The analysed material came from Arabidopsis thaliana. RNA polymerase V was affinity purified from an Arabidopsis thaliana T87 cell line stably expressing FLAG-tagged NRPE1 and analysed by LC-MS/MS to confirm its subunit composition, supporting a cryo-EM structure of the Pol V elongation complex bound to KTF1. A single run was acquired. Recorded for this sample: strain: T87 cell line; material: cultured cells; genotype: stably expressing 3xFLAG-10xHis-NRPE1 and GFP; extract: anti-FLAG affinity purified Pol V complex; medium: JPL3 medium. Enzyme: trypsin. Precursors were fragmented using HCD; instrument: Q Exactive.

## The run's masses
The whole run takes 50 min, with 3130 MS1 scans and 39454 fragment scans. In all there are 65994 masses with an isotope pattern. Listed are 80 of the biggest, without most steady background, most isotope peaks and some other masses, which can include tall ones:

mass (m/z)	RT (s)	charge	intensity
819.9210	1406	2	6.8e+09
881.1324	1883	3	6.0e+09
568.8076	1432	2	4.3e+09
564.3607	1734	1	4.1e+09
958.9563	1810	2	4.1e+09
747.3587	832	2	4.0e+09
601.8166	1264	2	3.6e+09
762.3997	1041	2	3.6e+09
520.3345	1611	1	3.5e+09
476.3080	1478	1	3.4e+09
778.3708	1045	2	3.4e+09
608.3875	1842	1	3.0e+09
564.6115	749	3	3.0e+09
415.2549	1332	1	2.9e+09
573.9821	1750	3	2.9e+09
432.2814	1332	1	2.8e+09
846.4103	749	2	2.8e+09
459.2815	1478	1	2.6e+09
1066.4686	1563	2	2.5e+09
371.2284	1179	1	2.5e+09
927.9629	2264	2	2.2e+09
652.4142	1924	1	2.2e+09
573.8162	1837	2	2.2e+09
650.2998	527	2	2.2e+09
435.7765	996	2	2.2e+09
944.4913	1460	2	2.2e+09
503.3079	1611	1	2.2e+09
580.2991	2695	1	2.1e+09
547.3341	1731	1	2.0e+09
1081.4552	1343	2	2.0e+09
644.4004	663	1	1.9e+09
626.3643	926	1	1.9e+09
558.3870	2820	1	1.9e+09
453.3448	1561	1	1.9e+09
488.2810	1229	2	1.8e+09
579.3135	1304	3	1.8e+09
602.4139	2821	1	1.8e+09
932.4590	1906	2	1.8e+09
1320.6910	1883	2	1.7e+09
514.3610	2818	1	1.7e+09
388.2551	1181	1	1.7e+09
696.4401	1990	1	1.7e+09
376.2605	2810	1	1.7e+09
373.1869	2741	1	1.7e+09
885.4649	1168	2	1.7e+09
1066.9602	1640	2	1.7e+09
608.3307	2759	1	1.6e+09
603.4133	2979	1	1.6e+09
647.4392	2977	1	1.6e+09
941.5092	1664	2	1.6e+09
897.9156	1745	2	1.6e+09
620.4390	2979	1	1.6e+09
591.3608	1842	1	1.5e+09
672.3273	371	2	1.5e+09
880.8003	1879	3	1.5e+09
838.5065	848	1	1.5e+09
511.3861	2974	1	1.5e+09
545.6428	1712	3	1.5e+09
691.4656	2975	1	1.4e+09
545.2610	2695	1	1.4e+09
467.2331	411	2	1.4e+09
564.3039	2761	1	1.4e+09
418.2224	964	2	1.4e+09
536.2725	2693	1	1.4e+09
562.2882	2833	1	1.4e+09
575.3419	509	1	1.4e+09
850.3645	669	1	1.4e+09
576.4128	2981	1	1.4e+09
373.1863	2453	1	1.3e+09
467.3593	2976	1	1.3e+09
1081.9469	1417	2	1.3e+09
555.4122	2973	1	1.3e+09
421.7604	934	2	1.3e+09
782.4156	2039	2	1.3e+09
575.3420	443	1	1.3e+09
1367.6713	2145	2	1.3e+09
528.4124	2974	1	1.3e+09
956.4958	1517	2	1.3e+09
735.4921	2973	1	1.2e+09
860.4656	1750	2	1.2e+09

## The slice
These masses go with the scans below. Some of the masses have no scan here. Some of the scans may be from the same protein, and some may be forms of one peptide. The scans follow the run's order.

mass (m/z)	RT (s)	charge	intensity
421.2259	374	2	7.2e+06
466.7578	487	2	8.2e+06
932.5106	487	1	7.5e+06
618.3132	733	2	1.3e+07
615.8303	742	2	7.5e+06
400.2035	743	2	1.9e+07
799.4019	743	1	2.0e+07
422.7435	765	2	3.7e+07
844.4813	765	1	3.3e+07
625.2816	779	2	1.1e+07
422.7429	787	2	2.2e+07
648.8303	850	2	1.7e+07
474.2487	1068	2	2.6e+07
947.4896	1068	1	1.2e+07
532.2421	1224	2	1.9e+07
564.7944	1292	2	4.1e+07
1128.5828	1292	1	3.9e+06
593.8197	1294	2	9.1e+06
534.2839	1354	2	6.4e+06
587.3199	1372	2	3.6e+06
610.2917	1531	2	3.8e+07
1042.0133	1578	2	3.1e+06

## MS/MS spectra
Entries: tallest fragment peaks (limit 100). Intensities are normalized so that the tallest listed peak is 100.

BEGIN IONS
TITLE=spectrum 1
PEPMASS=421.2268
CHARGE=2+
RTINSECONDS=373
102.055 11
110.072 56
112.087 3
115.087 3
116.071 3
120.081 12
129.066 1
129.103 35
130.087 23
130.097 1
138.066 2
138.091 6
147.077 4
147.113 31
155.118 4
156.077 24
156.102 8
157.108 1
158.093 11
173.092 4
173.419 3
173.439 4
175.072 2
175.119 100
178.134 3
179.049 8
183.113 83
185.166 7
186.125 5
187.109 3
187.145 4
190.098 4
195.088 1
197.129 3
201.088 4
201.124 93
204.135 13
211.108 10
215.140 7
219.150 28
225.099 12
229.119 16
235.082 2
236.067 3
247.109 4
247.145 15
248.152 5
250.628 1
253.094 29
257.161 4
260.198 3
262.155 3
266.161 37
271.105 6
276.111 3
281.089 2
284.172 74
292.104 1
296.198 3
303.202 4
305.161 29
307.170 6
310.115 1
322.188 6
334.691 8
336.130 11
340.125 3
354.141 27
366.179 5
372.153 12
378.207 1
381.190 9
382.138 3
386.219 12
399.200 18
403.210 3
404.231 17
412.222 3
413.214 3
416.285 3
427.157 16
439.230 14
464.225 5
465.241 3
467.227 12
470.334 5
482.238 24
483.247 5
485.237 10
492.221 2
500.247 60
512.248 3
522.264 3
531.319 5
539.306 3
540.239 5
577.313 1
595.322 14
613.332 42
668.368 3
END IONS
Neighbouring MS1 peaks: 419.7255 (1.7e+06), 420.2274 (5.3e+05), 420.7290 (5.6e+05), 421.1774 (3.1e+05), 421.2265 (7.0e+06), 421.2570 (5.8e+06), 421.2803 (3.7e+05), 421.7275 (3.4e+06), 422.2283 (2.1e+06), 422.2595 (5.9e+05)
Interpreted peaks: 201.124 -> a2; 284.172 -> y2; 500.247 -> y4; 110.072 -> immonium H; 613.332 -> y5; 266.161 -> y2-H2O; 129.103 -> y1-H2O; 147.113 -> y1; 354.141 -> internal TDH; 482.238 -> y4-H2O; 130.087 -> y1-NH3; 399.200 -> y3; 229.119 -> b2; 595.322 -> y5-H2O; 467.227 -> internal ITDH; 102.055 -> a1; 336.130 -> internal TDH-H2O; 211.108 -> b2-H2O; 381.190 -> y3-H2O; 307.170 -> y5++; 412.222 -> prec-H2O++; 250.628 -> y4++
ID: EVITDHK
How sure: very strong, 98%
Likely also present: SSHDIVGK, charge 2, m/z 421.72; its peaks: 175.072 -> b2; 204.135 -> y2; 303.202 -> y3; 416.285 -> y4; 427.157 -> b4; 531.319 -> y5; 540.239 -> b5

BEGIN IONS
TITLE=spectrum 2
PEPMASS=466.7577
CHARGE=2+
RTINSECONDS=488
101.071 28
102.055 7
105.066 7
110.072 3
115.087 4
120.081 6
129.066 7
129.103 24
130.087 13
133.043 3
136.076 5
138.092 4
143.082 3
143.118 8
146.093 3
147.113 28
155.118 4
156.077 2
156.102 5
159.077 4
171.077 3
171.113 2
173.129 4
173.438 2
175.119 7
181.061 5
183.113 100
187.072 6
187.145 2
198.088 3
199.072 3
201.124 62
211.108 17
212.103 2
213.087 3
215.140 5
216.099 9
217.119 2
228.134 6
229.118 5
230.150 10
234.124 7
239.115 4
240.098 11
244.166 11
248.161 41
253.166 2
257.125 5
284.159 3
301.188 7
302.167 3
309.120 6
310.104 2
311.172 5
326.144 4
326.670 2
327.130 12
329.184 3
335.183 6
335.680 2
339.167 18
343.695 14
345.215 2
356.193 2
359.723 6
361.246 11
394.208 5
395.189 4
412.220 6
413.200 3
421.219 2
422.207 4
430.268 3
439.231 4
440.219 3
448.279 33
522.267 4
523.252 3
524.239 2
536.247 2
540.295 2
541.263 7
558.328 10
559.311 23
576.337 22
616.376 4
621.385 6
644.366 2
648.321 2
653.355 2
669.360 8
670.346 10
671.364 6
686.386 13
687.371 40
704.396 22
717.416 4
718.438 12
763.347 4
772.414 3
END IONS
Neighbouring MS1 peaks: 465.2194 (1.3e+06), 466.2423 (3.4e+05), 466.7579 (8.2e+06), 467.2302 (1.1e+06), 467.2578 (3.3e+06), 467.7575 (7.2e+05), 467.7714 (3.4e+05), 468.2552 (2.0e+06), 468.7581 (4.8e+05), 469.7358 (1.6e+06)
Interpreted peaks: 201.124 -> a2; 248.161 -> y2; 687.371 -> y6-NH3; 448.279 -> y4; 147.113 -> y1; 101.071 -> immonium Q; 129.103 -> y1-H2O; 559.311 -> y5-NH3; 704.396 -> y6; 576.337 -> y5; 339.167 -> b3-H2O; 211.108 -> b2-H2O; 343.695 -> y6-H2O++; 686.386 -> y6-H2O; 130.087 -> y1-NH3; 361.246 -> y3; 558.328 -> y5-H2O; 230.150 -> y2-H2O; 216.099 -> internal QS; 102.055 -> a1; 228.134 -> internal VQ; 215.140 -> internal LT; 229.118 -> b2; 257.125 -> internal QQ; 329.184 -> a3; 198.088 -> internal QS-H2O; 430.268 -> y4-H2O; 187.145 -> internal LT-CO; 356.193 -> internal VQQ
ID: EVQQSLTK
How sure: very strong, 99%

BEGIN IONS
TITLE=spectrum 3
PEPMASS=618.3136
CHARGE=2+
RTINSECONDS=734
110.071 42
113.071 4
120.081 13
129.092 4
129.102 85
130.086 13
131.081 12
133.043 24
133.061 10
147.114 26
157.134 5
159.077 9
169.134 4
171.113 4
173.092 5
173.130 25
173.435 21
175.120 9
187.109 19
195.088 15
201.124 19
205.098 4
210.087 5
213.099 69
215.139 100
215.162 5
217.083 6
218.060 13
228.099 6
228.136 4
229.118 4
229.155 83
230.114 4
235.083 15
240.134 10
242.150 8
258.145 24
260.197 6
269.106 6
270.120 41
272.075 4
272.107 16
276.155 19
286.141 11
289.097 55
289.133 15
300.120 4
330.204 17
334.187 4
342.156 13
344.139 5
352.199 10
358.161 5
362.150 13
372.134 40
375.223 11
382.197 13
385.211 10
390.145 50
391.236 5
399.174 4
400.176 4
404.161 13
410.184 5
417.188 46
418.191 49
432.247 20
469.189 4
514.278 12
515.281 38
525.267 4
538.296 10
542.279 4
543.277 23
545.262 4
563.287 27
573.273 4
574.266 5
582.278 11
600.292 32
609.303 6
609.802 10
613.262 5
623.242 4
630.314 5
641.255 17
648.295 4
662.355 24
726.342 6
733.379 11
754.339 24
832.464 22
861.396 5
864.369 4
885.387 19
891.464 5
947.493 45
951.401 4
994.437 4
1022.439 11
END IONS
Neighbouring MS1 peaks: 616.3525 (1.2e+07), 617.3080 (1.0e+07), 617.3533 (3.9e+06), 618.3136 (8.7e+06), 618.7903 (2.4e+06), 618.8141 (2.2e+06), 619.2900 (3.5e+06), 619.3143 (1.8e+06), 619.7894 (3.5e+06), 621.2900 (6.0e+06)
Interpreted peaks: 129.102 -> y1-H2O; 947.493 -> y9; 563.287 -> y5; 147.114 -> y1; 133.043 -> a1; 662.355 -> y6; 258.145 -> y2-H2O; 832.464 -> y8; 432.247 -> y4; 276.155 -> y2; 272.107 -> b2-NH3; 289.133 -> b2; 404.161 -> b3; 130.086 -> y1-NH3; 375.223 -> y3; 286.141 -> internal DGI; 538.296 -> y10++; 609.802 -> prec-NH3++; 385.211 -> internal DGIV; 609.303 -> prec-H2O++; 574.266 -> b5; 861.396 -> b8; 545.262 -> b10++
ID: C[Carbamidomethyl]KDGIVMGVEK
How sure: very strong, 99%

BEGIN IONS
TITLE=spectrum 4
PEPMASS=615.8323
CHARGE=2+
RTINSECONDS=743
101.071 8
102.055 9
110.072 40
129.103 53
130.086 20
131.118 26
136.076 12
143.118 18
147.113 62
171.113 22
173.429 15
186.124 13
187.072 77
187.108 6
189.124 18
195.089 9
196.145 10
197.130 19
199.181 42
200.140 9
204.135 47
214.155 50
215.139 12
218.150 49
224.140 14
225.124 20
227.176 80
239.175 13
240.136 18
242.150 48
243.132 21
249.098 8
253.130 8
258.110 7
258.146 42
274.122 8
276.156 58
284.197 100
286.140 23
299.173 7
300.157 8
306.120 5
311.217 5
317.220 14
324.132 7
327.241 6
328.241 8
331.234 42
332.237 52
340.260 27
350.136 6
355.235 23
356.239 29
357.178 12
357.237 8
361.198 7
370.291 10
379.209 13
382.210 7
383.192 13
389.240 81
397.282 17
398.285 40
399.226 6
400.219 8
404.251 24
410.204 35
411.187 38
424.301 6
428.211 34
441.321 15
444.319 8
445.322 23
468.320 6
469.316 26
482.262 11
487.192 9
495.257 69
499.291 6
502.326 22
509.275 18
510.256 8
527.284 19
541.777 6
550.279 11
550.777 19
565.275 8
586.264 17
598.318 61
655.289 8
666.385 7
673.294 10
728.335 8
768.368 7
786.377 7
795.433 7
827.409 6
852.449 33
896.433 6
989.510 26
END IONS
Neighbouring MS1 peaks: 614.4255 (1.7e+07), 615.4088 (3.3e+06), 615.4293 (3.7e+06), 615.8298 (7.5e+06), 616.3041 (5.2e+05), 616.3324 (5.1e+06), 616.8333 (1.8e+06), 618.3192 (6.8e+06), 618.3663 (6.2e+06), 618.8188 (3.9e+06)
Interpreted peaks: 495.257 -> y9++; 147.113 -> y1; 129.103 -> y1-H2O; 214.155 -> a2; 242.150 -> b2; 204.135 -> y2; 258.146 -> internal SLG; 110.072 -> immonium H; 852.449 -> y8; 989.510 -> y9; 404.251 -> y4; 130.086 -> y1-NH3; 225.124 -> b2-NH3; 550.777 -> y10-NH3++; 240.136 -> internal SLG-H2O; 317.220 -> y3; 224.140 -> b2-H2O; 379.209 -> b3; 186.124 -> y2-H2O; 136.076 -> immonium Y; 550.279 -> y10-H2O++; 487.192 -> internal HGEY; 102.055 -> immonium E; 101.071 -> immonium Q; 728.335 -> b6; 565.275 -> b5; 666.385 -> y6; 795.433 -> y7; 361.198 -> b3-H2O; 324.132 -> internal HGE; 350.136 -> internal GEY; 896.433 -> b8-H2O; 827.409 -> b7; 187.108 -> y2-NH3; 306.120 -> internal HGE-H2O
ID: LQHGEYVSLGK
How sure: very strong, 99%

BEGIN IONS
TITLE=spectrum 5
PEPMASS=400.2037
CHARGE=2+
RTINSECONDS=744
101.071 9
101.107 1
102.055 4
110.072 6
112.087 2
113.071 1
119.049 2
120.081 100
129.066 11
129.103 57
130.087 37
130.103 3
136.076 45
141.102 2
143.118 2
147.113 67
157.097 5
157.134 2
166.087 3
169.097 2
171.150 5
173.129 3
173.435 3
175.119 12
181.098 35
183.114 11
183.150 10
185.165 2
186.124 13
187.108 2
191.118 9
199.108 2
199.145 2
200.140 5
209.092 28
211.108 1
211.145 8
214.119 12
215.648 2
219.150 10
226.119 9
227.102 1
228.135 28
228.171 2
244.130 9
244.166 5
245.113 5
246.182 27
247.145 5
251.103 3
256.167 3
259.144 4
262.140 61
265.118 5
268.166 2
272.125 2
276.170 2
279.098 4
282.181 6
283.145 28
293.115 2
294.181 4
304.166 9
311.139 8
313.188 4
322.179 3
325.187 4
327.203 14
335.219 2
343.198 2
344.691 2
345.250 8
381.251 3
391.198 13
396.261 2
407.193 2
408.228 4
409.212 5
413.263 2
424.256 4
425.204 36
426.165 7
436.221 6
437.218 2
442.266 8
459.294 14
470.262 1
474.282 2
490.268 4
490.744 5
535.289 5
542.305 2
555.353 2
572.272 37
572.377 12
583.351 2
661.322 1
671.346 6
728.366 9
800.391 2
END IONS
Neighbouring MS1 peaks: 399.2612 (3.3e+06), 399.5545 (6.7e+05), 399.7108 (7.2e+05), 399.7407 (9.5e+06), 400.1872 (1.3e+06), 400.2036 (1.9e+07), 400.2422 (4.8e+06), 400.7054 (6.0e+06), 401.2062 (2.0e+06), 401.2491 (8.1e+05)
Interpreted peaks: 120.081 -> immonium F; 147.113 -> y1; 262.140 -> y2; 129.103 -> y1-H2O; 136.076 -> immonium Y; 130.087 -> y1-NH3; 572.272 -> y4; 425.204 -> y3; 228.135 -> b3; 283.145 -> internal FY-CO; 391.198 -> prec-H2O++; 129.066 -> b2; 219.150 -> internal VF-CO; 304.166 -> internal GVF; 728.366 -> y6; 101.071 -> a2; 244.130 -> y2-H2O; 311.139 -> internal FY; 426.165 -> internal FYD; 671.346 -> y5; 245.113 -> y2-NH3; 200.140 -> a3; 247.145 -> internal VF; 157.097 -> internal GV; 279.098 -> internal YD; 251.103 -> internal YD-CO; 407.193 -> y3-H2O; 101.107 -> immonium K
ID: AGVFYDK
How sure: very strong, 99%

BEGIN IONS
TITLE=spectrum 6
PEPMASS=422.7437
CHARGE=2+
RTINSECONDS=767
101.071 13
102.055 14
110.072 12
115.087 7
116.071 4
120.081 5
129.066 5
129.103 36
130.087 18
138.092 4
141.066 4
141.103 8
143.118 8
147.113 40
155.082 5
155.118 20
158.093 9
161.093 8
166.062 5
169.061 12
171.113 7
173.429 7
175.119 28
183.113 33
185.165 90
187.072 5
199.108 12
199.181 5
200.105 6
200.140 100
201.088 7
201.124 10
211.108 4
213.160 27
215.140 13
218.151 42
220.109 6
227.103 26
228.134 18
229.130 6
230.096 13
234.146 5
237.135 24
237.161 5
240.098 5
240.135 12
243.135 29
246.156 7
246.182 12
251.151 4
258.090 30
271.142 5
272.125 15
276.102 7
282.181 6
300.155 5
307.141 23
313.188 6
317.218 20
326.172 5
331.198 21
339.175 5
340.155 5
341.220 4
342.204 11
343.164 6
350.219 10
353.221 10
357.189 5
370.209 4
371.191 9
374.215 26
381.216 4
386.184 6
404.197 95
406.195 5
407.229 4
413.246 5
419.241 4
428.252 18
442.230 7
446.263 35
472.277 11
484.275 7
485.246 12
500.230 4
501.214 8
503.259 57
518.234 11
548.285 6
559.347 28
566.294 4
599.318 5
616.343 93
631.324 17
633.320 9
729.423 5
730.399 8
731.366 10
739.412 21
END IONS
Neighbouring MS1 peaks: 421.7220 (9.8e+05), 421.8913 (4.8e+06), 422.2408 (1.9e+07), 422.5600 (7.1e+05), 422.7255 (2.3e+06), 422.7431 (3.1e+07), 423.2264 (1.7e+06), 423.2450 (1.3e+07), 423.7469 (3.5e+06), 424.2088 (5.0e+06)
Interpreted peaks: 200.140 -> y2-H2O; 218.151 -> y2; 147.113 -> y1; 129.103 -> y1-H2O; 446.263 -> y4; 559.347 -> y5; 317.218 -> y3; 130.087 -> y1-NH3; 428.252 -> y4-H2O; 102.055 -> a1; 169.061 -> b2-H2O; 201.124 -> y2-NH3; 187.072 -> b2; 381.216 -> b4-H2O
ID: EGVIEVAK
How sure: very strong, 99%

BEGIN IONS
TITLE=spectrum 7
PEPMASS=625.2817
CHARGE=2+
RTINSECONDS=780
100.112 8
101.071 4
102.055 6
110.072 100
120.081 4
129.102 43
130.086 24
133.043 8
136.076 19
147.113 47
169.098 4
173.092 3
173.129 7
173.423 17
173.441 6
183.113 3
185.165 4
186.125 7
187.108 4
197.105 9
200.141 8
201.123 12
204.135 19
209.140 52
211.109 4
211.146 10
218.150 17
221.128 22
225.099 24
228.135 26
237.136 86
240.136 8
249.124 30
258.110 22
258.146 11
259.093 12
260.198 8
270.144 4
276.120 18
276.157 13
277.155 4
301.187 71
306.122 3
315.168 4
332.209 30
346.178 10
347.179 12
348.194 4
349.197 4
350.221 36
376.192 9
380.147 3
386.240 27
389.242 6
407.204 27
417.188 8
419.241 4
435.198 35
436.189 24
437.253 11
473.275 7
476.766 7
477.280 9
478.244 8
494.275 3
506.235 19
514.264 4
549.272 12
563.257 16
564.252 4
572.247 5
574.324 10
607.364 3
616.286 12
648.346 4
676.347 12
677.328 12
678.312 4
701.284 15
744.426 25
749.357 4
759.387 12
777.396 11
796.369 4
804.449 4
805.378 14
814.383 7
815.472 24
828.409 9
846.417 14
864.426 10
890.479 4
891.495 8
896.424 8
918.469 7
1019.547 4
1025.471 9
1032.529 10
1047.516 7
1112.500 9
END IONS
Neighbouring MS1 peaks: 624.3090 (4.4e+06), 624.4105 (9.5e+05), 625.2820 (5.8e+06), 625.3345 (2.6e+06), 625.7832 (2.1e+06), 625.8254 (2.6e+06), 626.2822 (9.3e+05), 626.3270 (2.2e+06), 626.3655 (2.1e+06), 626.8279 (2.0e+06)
Interpreted peaks: 110.072 -> immonium H; 147.113 -> y1; 129.102 -> y1-H2O; 130.086 -> y1-NH3; 436.189 -> y3; 225.099 -> b2; 701.284 -> b6; 276.157 -> y2; 549.272 -> y4; 616.286 -> prec-H2O++; 258.146 -> y2-H2O; 1112.500 -> y9; 197.105 -> a2; 1025.471 -> y8; 896.424 -> y7; 133.043 -> immonium C(cam); 814.383 -> b7; 102.055 -> immonium E; 572.247 -> b5; 120.081 -> immonium F; 749.357 -> y6; 796.369 -> b7-H2O; 678.312 -> y5
ID: HSEFAELC[Carbamidomethyl]EK
How sure: very strong, 99%

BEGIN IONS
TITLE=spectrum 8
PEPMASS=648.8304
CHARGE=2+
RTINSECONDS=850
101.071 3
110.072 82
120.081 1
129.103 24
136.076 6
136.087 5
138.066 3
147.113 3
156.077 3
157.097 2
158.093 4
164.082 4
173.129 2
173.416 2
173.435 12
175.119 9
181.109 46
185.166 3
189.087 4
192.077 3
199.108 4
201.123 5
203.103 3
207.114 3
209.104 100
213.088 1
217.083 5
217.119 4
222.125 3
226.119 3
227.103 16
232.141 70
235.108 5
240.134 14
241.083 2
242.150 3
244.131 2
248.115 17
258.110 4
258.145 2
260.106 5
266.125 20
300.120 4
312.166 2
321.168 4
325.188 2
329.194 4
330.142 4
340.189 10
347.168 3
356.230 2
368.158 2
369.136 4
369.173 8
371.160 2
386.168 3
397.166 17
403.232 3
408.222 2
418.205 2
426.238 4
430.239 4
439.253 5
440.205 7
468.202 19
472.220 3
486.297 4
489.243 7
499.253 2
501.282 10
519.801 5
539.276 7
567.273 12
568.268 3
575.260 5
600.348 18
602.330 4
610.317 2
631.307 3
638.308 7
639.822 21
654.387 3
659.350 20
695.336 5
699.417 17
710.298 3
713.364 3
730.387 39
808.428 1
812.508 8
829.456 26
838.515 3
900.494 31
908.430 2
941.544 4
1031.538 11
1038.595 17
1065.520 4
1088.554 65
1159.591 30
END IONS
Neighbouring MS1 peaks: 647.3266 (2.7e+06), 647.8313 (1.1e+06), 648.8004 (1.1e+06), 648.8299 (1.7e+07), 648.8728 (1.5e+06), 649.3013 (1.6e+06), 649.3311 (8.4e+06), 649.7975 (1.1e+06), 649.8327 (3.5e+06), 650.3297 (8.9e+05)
Interpreted peaks: 209.104 -> b2; 110.072 -> immonium H; 232.141 -> y2; 1088.554 -> y12; 181.109 -> a2; 730.387 -> y8; 900.494 -> y10; 1159.591 -> y13; 829.456 -> y9; 639.822 -> prec-H2O++; 659.350 -> y7; 266.125 -> b3; 468.202 -> b5; 397.166 -> b4; 248.115 -> b3-H2O; 567.273 -> b6; 1031.538 -> y11; 175.119 -> y1; 369.173 -> a4; 440.205 -> a5; 539.276 -> a6; 489.243 -> y5; 638.308 -> b7; 260.106 -> internal AGM; 695.336 -> b8; 330.142 -> y3-NH3; 158.093 -> y1-NH3; 1065.520 -> b12; 258.110 -> internal AAD; 602.330 -> y6; 242.150 -> internal AVA; 472.220 -> y5-NH3; 347.168 -> y3; 713.364 -> y8-NH3; 418.205 -> y4; 610.317 -> a7
ID: HAGMAVAGLAADGR
How sure: very strong, 99%

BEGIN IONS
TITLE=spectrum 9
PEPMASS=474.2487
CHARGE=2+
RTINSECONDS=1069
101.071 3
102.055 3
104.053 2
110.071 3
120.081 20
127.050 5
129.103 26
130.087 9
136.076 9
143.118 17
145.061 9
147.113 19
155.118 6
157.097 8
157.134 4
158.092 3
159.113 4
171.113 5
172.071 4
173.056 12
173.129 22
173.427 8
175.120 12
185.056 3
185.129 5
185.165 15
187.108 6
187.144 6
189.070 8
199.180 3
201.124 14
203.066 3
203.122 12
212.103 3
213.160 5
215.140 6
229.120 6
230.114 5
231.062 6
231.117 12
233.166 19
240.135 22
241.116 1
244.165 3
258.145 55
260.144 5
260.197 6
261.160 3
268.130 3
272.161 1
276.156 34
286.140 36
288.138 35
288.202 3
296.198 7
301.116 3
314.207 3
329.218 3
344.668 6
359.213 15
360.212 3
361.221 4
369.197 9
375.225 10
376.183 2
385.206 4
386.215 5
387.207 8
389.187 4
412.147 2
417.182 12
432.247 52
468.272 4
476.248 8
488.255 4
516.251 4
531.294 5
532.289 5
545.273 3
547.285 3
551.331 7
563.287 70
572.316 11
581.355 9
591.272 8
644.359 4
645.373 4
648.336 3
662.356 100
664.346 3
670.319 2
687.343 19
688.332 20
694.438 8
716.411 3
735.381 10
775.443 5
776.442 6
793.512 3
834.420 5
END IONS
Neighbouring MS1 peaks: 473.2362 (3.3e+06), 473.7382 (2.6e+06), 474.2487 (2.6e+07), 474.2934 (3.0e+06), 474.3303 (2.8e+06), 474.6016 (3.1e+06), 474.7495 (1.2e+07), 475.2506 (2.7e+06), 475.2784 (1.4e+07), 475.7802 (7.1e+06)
Compared with scan 3, this peptide measures about 288.13 Da lighter. The peaks in common include scan 3's y1, y2, y3, y4, y5 and y6. Shifted by that mass: scan 3's b5 to 286.140 (b3 here).
Interpreted peaks: 662.356 -> y6; 563.287 -> y5; 258.145 -> a3; 432.247 -> y4; 286.140 -> b3; 288.138 -> internal VMG; 276.156 -> y2; 129.103 -> y1-H2O; 147.113 -> y1; 143.118 -> internal GI-CO; 185.165 -> internal IV-CO; 201.124 -> internal VE-CO; 203.122 -> internal VM-CO; 417.182 -> internal MGVE; 231.117 -> internal VM; 173.056 -> b2; 375.225 -> y3; 145.061 -> a2; 130.087 -> y1-NH3; 189.070 -> internal MG; 387.207 -> internal VMGV; 157.097 -> internal GV; 229.120 -> internal VE; 213.160 -> internal IV; 775.443 -> y7; 171.113 -> internal GI; 516.251 -> b5; 385.206 -> b4; 488.255 -> a5; 545.273 -> y5-H2O; 102.055 -> immonium E; 268.130 -> b3-H2O; 104.053 -> immonium M
ID: DGIVMGVEK
How sure: very strong, 99%

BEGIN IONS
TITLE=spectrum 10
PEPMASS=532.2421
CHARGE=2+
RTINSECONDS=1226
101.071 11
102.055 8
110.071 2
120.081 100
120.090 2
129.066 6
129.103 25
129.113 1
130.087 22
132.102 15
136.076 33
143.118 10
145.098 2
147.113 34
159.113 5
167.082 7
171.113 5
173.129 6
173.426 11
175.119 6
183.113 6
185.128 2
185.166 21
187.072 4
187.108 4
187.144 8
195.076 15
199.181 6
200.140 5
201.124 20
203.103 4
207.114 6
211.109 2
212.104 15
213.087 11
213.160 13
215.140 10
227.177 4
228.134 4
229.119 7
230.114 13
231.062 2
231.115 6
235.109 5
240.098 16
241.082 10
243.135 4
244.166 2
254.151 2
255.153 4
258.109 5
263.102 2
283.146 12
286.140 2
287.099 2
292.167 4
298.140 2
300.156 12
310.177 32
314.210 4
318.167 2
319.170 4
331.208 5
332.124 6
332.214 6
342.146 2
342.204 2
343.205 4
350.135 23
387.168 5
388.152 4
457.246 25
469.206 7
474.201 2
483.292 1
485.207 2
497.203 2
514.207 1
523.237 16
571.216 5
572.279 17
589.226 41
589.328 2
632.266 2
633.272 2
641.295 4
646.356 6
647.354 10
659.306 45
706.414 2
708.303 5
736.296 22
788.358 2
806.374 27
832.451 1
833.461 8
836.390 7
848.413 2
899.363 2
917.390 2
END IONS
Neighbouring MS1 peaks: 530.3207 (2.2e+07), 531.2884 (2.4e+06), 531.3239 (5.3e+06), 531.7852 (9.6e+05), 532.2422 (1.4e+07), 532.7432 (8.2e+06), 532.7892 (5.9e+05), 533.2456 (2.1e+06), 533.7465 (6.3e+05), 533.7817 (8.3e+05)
Interpreted peaks: 120.081 -> immonium F; 659.306 -> y5; 589.226 -> b5-H2O; 147.113 -> y1; 136.076 -> immonium Y; 310.177 -> y2; 806.374 -> y6; 457.246 -> y3; 129.103 -> y1-H2O; 350.135 -> internal FSD; 736.296 -> b6-H2O; 130.087 -> y1-NH3; 523.237 -> prec-H2O++; 240.098 -> b2-H2O; 230.114 -> a2; 101.071 -> a1; 241.082 -> b2-NH3; 102.055 -> immonium E; 207.114 -> internal FS-CO; 332.124 -> internal FSD-H2O; 258.109 -> b2; 387.168 -> b3-H2O; 235.109 -> internal FS; 641.295 -> y5-H2O; 292.167 -> y2-H2O; 388.152 -> b3-NH3; 497.203 -> internal FSDF; 474.201 -> b4-H2O; 899.363 -> b7-H2O; 263.102 -> internal DF; 788.358 -> y6-H2O
ID: QEFSDFYK
How sure: very strong, 99%

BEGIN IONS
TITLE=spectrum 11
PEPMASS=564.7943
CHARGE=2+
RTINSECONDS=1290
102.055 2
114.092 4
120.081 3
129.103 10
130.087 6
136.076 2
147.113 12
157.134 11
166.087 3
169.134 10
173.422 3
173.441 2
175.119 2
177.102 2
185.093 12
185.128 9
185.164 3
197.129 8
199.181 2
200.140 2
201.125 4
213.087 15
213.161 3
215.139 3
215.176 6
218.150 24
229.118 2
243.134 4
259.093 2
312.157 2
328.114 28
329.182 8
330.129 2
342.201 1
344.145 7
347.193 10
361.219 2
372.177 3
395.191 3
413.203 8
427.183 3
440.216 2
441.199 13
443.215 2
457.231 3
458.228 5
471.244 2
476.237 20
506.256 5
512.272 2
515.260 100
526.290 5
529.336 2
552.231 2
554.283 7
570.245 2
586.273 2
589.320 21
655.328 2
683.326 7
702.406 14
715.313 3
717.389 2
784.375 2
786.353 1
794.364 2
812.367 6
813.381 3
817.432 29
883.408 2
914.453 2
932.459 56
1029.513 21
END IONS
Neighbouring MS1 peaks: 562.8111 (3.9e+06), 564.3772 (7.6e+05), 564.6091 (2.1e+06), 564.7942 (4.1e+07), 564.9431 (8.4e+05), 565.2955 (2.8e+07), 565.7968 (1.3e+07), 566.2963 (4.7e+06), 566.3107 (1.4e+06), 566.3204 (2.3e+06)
Interpreted peaks: 515.260 -> y9++; 932.459 -> y8; 817.432 -> y7; 328.114 -> internal PDD; 218.150 -> y2; 589.320 -> y5; 1029.513 -> y9; 476.237 -> y4; 213.087 -> internal PD; 702.406 -> y6; 441.199 -> internal PDDL; 185.093 -> internal PD-CO; 147.113 -> y1; 347.193 -> y3; 129.103 -> y1-H2O; 169.134 -> a2; 329.182 -> y3-H2O; 197.129 -> b2; 554.283 -> internal PDDLL; 683.326 -> internal PDDLLE; 344.145 -> internal DDL; 130.087 -> y1-NH3; 506.256 -> y9-H2O++; 458.228 -> y4-H2O; 201.125 -> y2-NH3; 243.134 -> internal LE; 372.177 -> internal LEE; 427.183 -> b4; 457.231 -> internal DDLL; 215.139 -> internal LE-CO; 200.140 -> y2-H2O; 914.453 -> y8-H2O; 229.118 -> internal DL; 312.157 -> b3; 102.055 -> immonium E; 443.215 -> internal LEEA; 330.129 -> internal EEA; 259.093 -> internal EE; 471.244 -> internal DLLE; 342.201 -> internal DLL
ID: VPDDLLEEAK
How sure: very strong, 99%

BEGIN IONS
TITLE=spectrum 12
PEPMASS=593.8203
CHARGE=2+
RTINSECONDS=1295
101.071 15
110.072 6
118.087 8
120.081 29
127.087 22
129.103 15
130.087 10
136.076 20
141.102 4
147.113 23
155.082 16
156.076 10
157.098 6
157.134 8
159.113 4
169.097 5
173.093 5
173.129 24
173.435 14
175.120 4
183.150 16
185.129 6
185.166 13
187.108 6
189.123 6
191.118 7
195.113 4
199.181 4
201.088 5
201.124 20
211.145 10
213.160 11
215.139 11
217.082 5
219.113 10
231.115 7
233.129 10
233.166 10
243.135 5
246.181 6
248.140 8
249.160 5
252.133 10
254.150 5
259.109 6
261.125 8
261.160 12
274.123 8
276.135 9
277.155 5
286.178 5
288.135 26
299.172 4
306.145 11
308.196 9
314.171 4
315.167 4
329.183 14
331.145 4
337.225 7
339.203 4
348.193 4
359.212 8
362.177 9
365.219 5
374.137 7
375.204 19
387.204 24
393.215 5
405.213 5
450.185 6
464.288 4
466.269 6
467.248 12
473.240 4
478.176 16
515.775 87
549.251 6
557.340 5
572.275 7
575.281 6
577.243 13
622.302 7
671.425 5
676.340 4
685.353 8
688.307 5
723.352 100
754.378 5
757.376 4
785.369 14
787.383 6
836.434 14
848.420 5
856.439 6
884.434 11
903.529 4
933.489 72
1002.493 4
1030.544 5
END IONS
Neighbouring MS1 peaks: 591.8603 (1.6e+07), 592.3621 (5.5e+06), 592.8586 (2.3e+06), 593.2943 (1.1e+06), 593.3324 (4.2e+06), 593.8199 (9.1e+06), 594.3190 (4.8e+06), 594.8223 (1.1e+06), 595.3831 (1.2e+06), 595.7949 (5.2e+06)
Interpreted peaks: 723.352 -> y6; 515.775 -> y9++; 933.489 -> y8; 147.113 -> y1; 136.076 -> immonium Y; 478.176 -> internal PC[Carbamidomethyl]GY; 129.103 -> a2; 836.434 -> y7; 577.243 -> internal PC[Carbamidomethyl]GYV; 467.248 -> y8++; 130.087 -> y1-NH3; 252.133 -> internal GPP; 308.196 -> internal PPL; 362.177 -> y6++; 622.302 -> internal PPLPC[Carbamidomethyl]G; 466.269 -> y4; 157.098 -> b2; 246.181 -> y2; 1030.544 -> y9; 365.219 -> internal GPPL; 254.150 -> b3; 464.288 -> b5
ID: VGPPLPC[Carbamidomethyl]GYVK
How sure: very strong, 99%

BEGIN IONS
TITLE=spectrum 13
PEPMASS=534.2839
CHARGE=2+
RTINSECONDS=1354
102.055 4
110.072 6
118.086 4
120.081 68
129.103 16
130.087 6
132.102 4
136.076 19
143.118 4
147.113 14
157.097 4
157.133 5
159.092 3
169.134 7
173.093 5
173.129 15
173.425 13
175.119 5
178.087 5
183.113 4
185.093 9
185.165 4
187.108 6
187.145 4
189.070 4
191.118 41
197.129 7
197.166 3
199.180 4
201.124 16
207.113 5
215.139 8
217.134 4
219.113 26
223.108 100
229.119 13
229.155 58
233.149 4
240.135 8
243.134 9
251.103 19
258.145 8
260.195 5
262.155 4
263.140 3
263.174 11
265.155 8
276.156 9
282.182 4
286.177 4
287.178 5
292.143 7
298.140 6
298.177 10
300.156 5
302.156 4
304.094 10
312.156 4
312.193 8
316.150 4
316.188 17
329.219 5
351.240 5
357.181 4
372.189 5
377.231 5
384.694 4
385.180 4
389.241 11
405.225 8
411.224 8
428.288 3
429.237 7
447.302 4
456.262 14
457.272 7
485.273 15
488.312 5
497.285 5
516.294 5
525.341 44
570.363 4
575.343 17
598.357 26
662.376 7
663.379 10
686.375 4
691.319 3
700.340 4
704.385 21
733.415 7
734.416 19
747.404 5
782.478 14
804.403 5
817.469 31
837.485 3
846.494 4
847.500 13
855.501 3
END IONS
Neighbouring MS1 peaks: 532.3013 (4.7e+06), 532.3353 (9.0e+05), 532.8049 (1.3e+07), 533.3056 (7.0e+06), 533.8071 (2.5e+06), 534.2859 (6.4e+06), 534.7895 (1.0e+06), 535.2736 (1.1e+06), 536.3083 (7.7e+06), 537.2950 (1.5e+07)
Interpreted peaks: 223.108 -> a2; 817.469 -> y7; 704.385 -> y6; 251.103 -> b2; 136.076 -> immonium Y; 575.343 -> y5; 129.103 -> y1-H2O; 147.113 -> y1; 389.241 -> y3; 276.156 -> y2; 258.145 -> y2-H2O; 429.237 -> internal LESV; 130.087 -> y1-NH3; 298.140 -> internal ESV-H2O; 488.312 -> y4; 686.375 -> y6-H2O; 316.150 -> internal ESV; 102.055 -> immonium E
ID: SYLESVIEK
How sure: very strong, 99%

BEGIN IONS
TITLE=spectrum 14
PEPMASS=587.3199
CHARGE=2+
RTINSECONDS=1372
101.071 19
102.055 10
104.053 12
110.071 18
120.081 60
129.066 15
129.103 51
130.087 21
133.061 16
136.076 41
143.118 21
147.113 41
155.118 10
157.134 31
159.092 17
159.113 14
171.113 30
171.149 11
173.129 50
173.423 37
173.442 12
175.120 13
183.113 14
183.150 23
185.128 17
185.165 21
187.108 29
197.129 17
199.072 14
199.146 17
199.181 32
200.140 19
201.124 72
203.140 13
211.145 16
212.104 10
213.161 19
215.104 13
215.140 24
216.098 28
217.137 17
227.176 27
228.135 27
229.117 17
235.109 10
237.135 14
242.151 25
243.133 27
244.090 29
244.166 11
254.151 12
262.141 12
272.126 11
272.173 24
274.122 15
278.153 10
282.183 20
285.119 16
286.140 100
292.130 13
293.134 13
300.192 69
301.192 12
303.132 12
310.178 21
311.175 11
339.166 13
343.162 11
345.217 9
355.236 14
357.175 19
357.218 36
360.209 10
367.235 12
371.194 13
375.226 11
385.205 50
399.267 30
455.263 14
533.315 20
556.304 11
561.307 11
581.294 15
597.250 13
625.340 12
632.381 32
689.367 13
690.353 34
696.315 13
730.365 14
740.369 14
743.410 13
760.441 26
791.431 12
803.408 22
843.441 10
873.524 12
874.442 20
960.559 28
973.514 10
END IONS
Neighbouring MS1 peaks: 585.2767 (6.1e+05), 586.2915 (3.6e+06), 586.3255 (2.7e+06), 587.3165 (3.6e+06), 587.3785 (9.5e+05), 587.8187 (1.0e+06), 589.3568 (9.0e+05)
Interpreted peaks: 201.124 -> b2; 300.192 -> b3; 129.103 -> y1-H2O; 173.129 -> a2; 147.113 -> y1; 357.218 -> y3-H2O; 803.408 -> y7; 130.087 -> y1-NH3; 874.442 -> y8; 282.183 -> b3-H2O; 159.092 -> immonium W; 183.113 -> b2-H2O; 689.367 -> y6; 262.141 -> y2; 375.226 -> y3; 561.307 -> y4; 973.514 -> y9
ID: LSVANGAWIDK
How sure: very strong, 99%

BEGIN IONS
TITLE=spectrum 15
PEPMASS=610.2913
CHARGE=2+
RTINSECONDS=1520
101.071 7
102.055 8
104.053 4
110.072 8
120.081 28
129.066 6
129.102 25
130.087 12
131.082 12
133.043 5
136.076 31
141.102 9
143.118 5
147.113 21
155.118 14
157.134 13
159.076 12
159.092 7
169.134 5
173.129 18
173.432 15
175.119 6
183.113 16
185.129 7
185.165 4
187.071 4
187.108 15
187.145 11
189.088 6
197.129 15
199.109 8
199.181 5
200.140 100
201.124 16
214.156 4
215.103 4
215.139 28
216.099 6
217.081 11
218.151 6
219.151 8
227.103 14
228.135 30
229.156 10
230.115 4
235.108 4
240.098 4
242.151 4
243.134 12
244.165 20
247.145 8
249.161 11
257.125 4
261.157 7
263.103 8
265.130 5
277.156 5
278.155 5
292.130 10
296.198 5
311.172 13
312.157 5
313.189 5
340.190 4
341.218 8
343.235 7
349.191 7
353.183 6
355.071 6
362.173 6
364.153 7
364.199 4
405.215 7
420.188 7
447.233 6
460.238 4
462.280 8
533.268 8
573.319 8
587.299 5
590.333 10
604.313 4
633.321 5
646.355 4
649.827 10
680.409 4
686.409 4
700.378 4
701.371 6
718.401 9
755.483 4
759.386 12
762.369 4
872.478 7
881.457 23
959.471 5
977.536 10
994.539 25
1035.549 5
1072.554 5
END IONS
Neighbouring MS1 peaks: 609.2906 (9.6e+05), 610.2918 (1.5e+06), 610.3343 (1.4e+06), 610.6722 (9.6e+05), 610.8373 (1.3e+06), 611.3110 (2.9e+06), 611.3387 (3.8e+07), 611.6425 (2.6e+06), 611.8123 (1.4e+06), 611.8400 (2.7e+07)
Interpreted peaks: 129.102 -> y1-H2O; 147.113 -> y1; 131.082 -> a2; 130.087 -> y1-NH3; 159.076 -> b2; 102.055 -> immonium E; 261.157 -> y2; 159.092 -> immonium W; 447.233 -> y3; 216.099 -> b3; 633.321 -> y4; 762.369 -> y5
ID: SAGEIEWWNK
How sure: strong, 90%

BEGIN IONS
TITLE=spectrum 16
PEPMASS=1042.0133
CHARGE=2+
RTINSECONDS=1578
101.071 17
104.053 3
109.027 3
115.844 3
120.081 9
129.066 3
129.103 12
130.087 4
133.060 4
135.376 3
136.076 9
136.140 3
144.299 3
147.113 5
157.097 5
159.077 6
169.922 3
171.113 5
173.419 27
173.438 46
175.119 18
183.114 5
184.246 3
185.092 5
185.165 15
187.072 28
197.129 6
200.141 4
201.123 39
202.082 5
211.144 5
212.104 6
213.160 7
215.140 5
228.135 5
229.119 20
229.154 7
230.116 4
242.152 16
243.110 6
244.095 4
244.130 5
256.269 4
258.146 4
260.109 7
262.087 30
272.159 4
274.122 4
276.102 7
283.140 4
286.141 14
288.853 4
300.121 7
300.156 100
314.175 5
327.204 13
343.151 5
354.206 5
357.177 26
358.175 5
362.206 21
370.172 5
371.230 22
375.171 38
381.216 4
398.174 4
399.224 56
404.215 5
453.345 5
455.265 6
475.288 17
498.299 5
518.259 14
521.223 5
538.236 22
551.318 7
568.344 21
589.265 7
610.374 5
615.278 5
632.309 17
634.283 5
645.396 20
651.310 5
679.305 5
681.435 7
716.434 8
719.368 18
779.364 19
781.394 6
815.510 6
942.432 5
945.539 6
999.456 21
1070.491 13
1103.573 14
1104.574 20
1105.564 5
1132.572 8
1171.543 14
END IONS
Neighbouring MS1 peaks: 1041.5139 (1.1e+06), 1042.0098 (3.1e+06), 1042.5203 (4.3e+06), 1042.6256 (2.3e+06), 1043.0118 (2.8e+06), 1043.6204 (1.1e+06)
Interpreted peaks: 300.156 -> b3; 399.224 -> b4; 187.072 -> b2; 371.230 -> a4; 999.456 -> y8; 779.364 -> y6; 632.309 -> y5; 101.071 -> immonium Q; 1171.543 -> y10; 518.259 -> y4; 1070.491 -> y9; 129.103 -> y1-H2O; 120.081 -> immonium F; 136.076 -> immonium Y; 212.104 -> internal TAG-H2O; 159.077 -> a2; 147.113 -> y1; 942.432 -> y7; 498.299 -> b5; 615.278 -> y5-NH3; 404.215 -> y3; 358.175 -> internal GNSV; 230.116 -> internal TAG; 258.146 -> y2-H2O; 381.216 -> b4-H2O; 272.159 -> a3; 130.087 -> y1-NH3
ID: GEIVVGGNSVTAGYFNNQEK
How sure: very strong, 99%

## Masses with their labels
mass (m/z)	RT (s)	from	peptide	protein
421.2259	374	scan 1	EVITDHK	At5g58330
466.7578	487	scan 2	EVQQSLTK	LACS8
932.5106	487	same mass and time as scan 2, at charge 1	EVQQSLTK	LACS8
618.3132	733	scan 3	C[Carbamidomethyl]KDGIVMGVEK	PAG1
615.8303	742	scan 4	LQHGEYVSLGK	LACS8 (or a close relative)
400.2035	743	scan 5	AGVFYDK	At5g58330
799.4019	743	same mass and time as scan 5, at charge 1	AGVFYDK	At5g58330
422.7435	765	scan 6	EGVIEVAK	PAG1
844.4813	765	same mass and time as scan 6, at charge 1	EGVIEVAK	PAG1
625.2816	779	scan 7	HSEFAELC[Carbamidomethyl]EK	LACS8
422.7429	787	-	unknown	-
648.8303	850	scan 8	HAGMAVAGLAADGR	PAG1
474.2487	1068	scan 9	DGIVMGVEK	PAG1
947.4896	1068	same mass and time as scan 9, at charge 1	DGIVMGVEK	PAG1
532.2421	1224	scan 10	QEFSDFYK	RPN9A
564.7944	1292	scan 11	VPDDLLEEAK	PAG1
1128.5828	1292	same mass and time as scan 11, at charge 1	VPDDLLEEAK	PAG1
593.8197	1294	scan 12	VGPPLPC[Carbamidomethyl]GYVK	LACS8
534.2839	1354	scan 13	SYLESVIEK	RPN9A
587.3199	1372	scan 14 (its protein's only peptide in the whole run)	LSVANGAWIDK	At1g47710 (rests on one peptide)
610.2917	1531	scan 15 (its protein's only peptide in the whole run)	SAGEIEWWNK	At5g09300 (rests on one peptide)
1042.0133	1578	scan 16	GEIVVGGNSVTAGYFNNQEK	LACS8

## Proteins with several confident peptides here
- Scans 1 and 5: 2 peptides of Malate dehydrogenase [NADP], chloroplastic (At5g58330, Q8H1E2). These scans cover residues 266-272 and 302-308 of its 443 residues.
- Scans 2, 4, 7, 12 and 16: 5 peptides of Long chain acyl-CoA synthetase 8 (LACS8, Q9SJD4). These scans cover residues 498-508, 527-546, 587-597, 644-653 and 659-666 of its 720 residues. 1 of the peptides could also come from a close relative.
- Scans 3, 6, 8, 9 and 11: 5 peptides of Proteasome subunit alpha type-3 (PAG1, O23715). These scans cover residues 42-52, 73-86, 188-195 and 227-236 of its 249 residues.
- Scans 10 and 13: 2 peptides of 26S proteasome non-ATPase regulatory subunit 13 homolog A (RPN9A, Q8RWF0). These scans cover residues 94-102 and 172-179 of its 386 residues.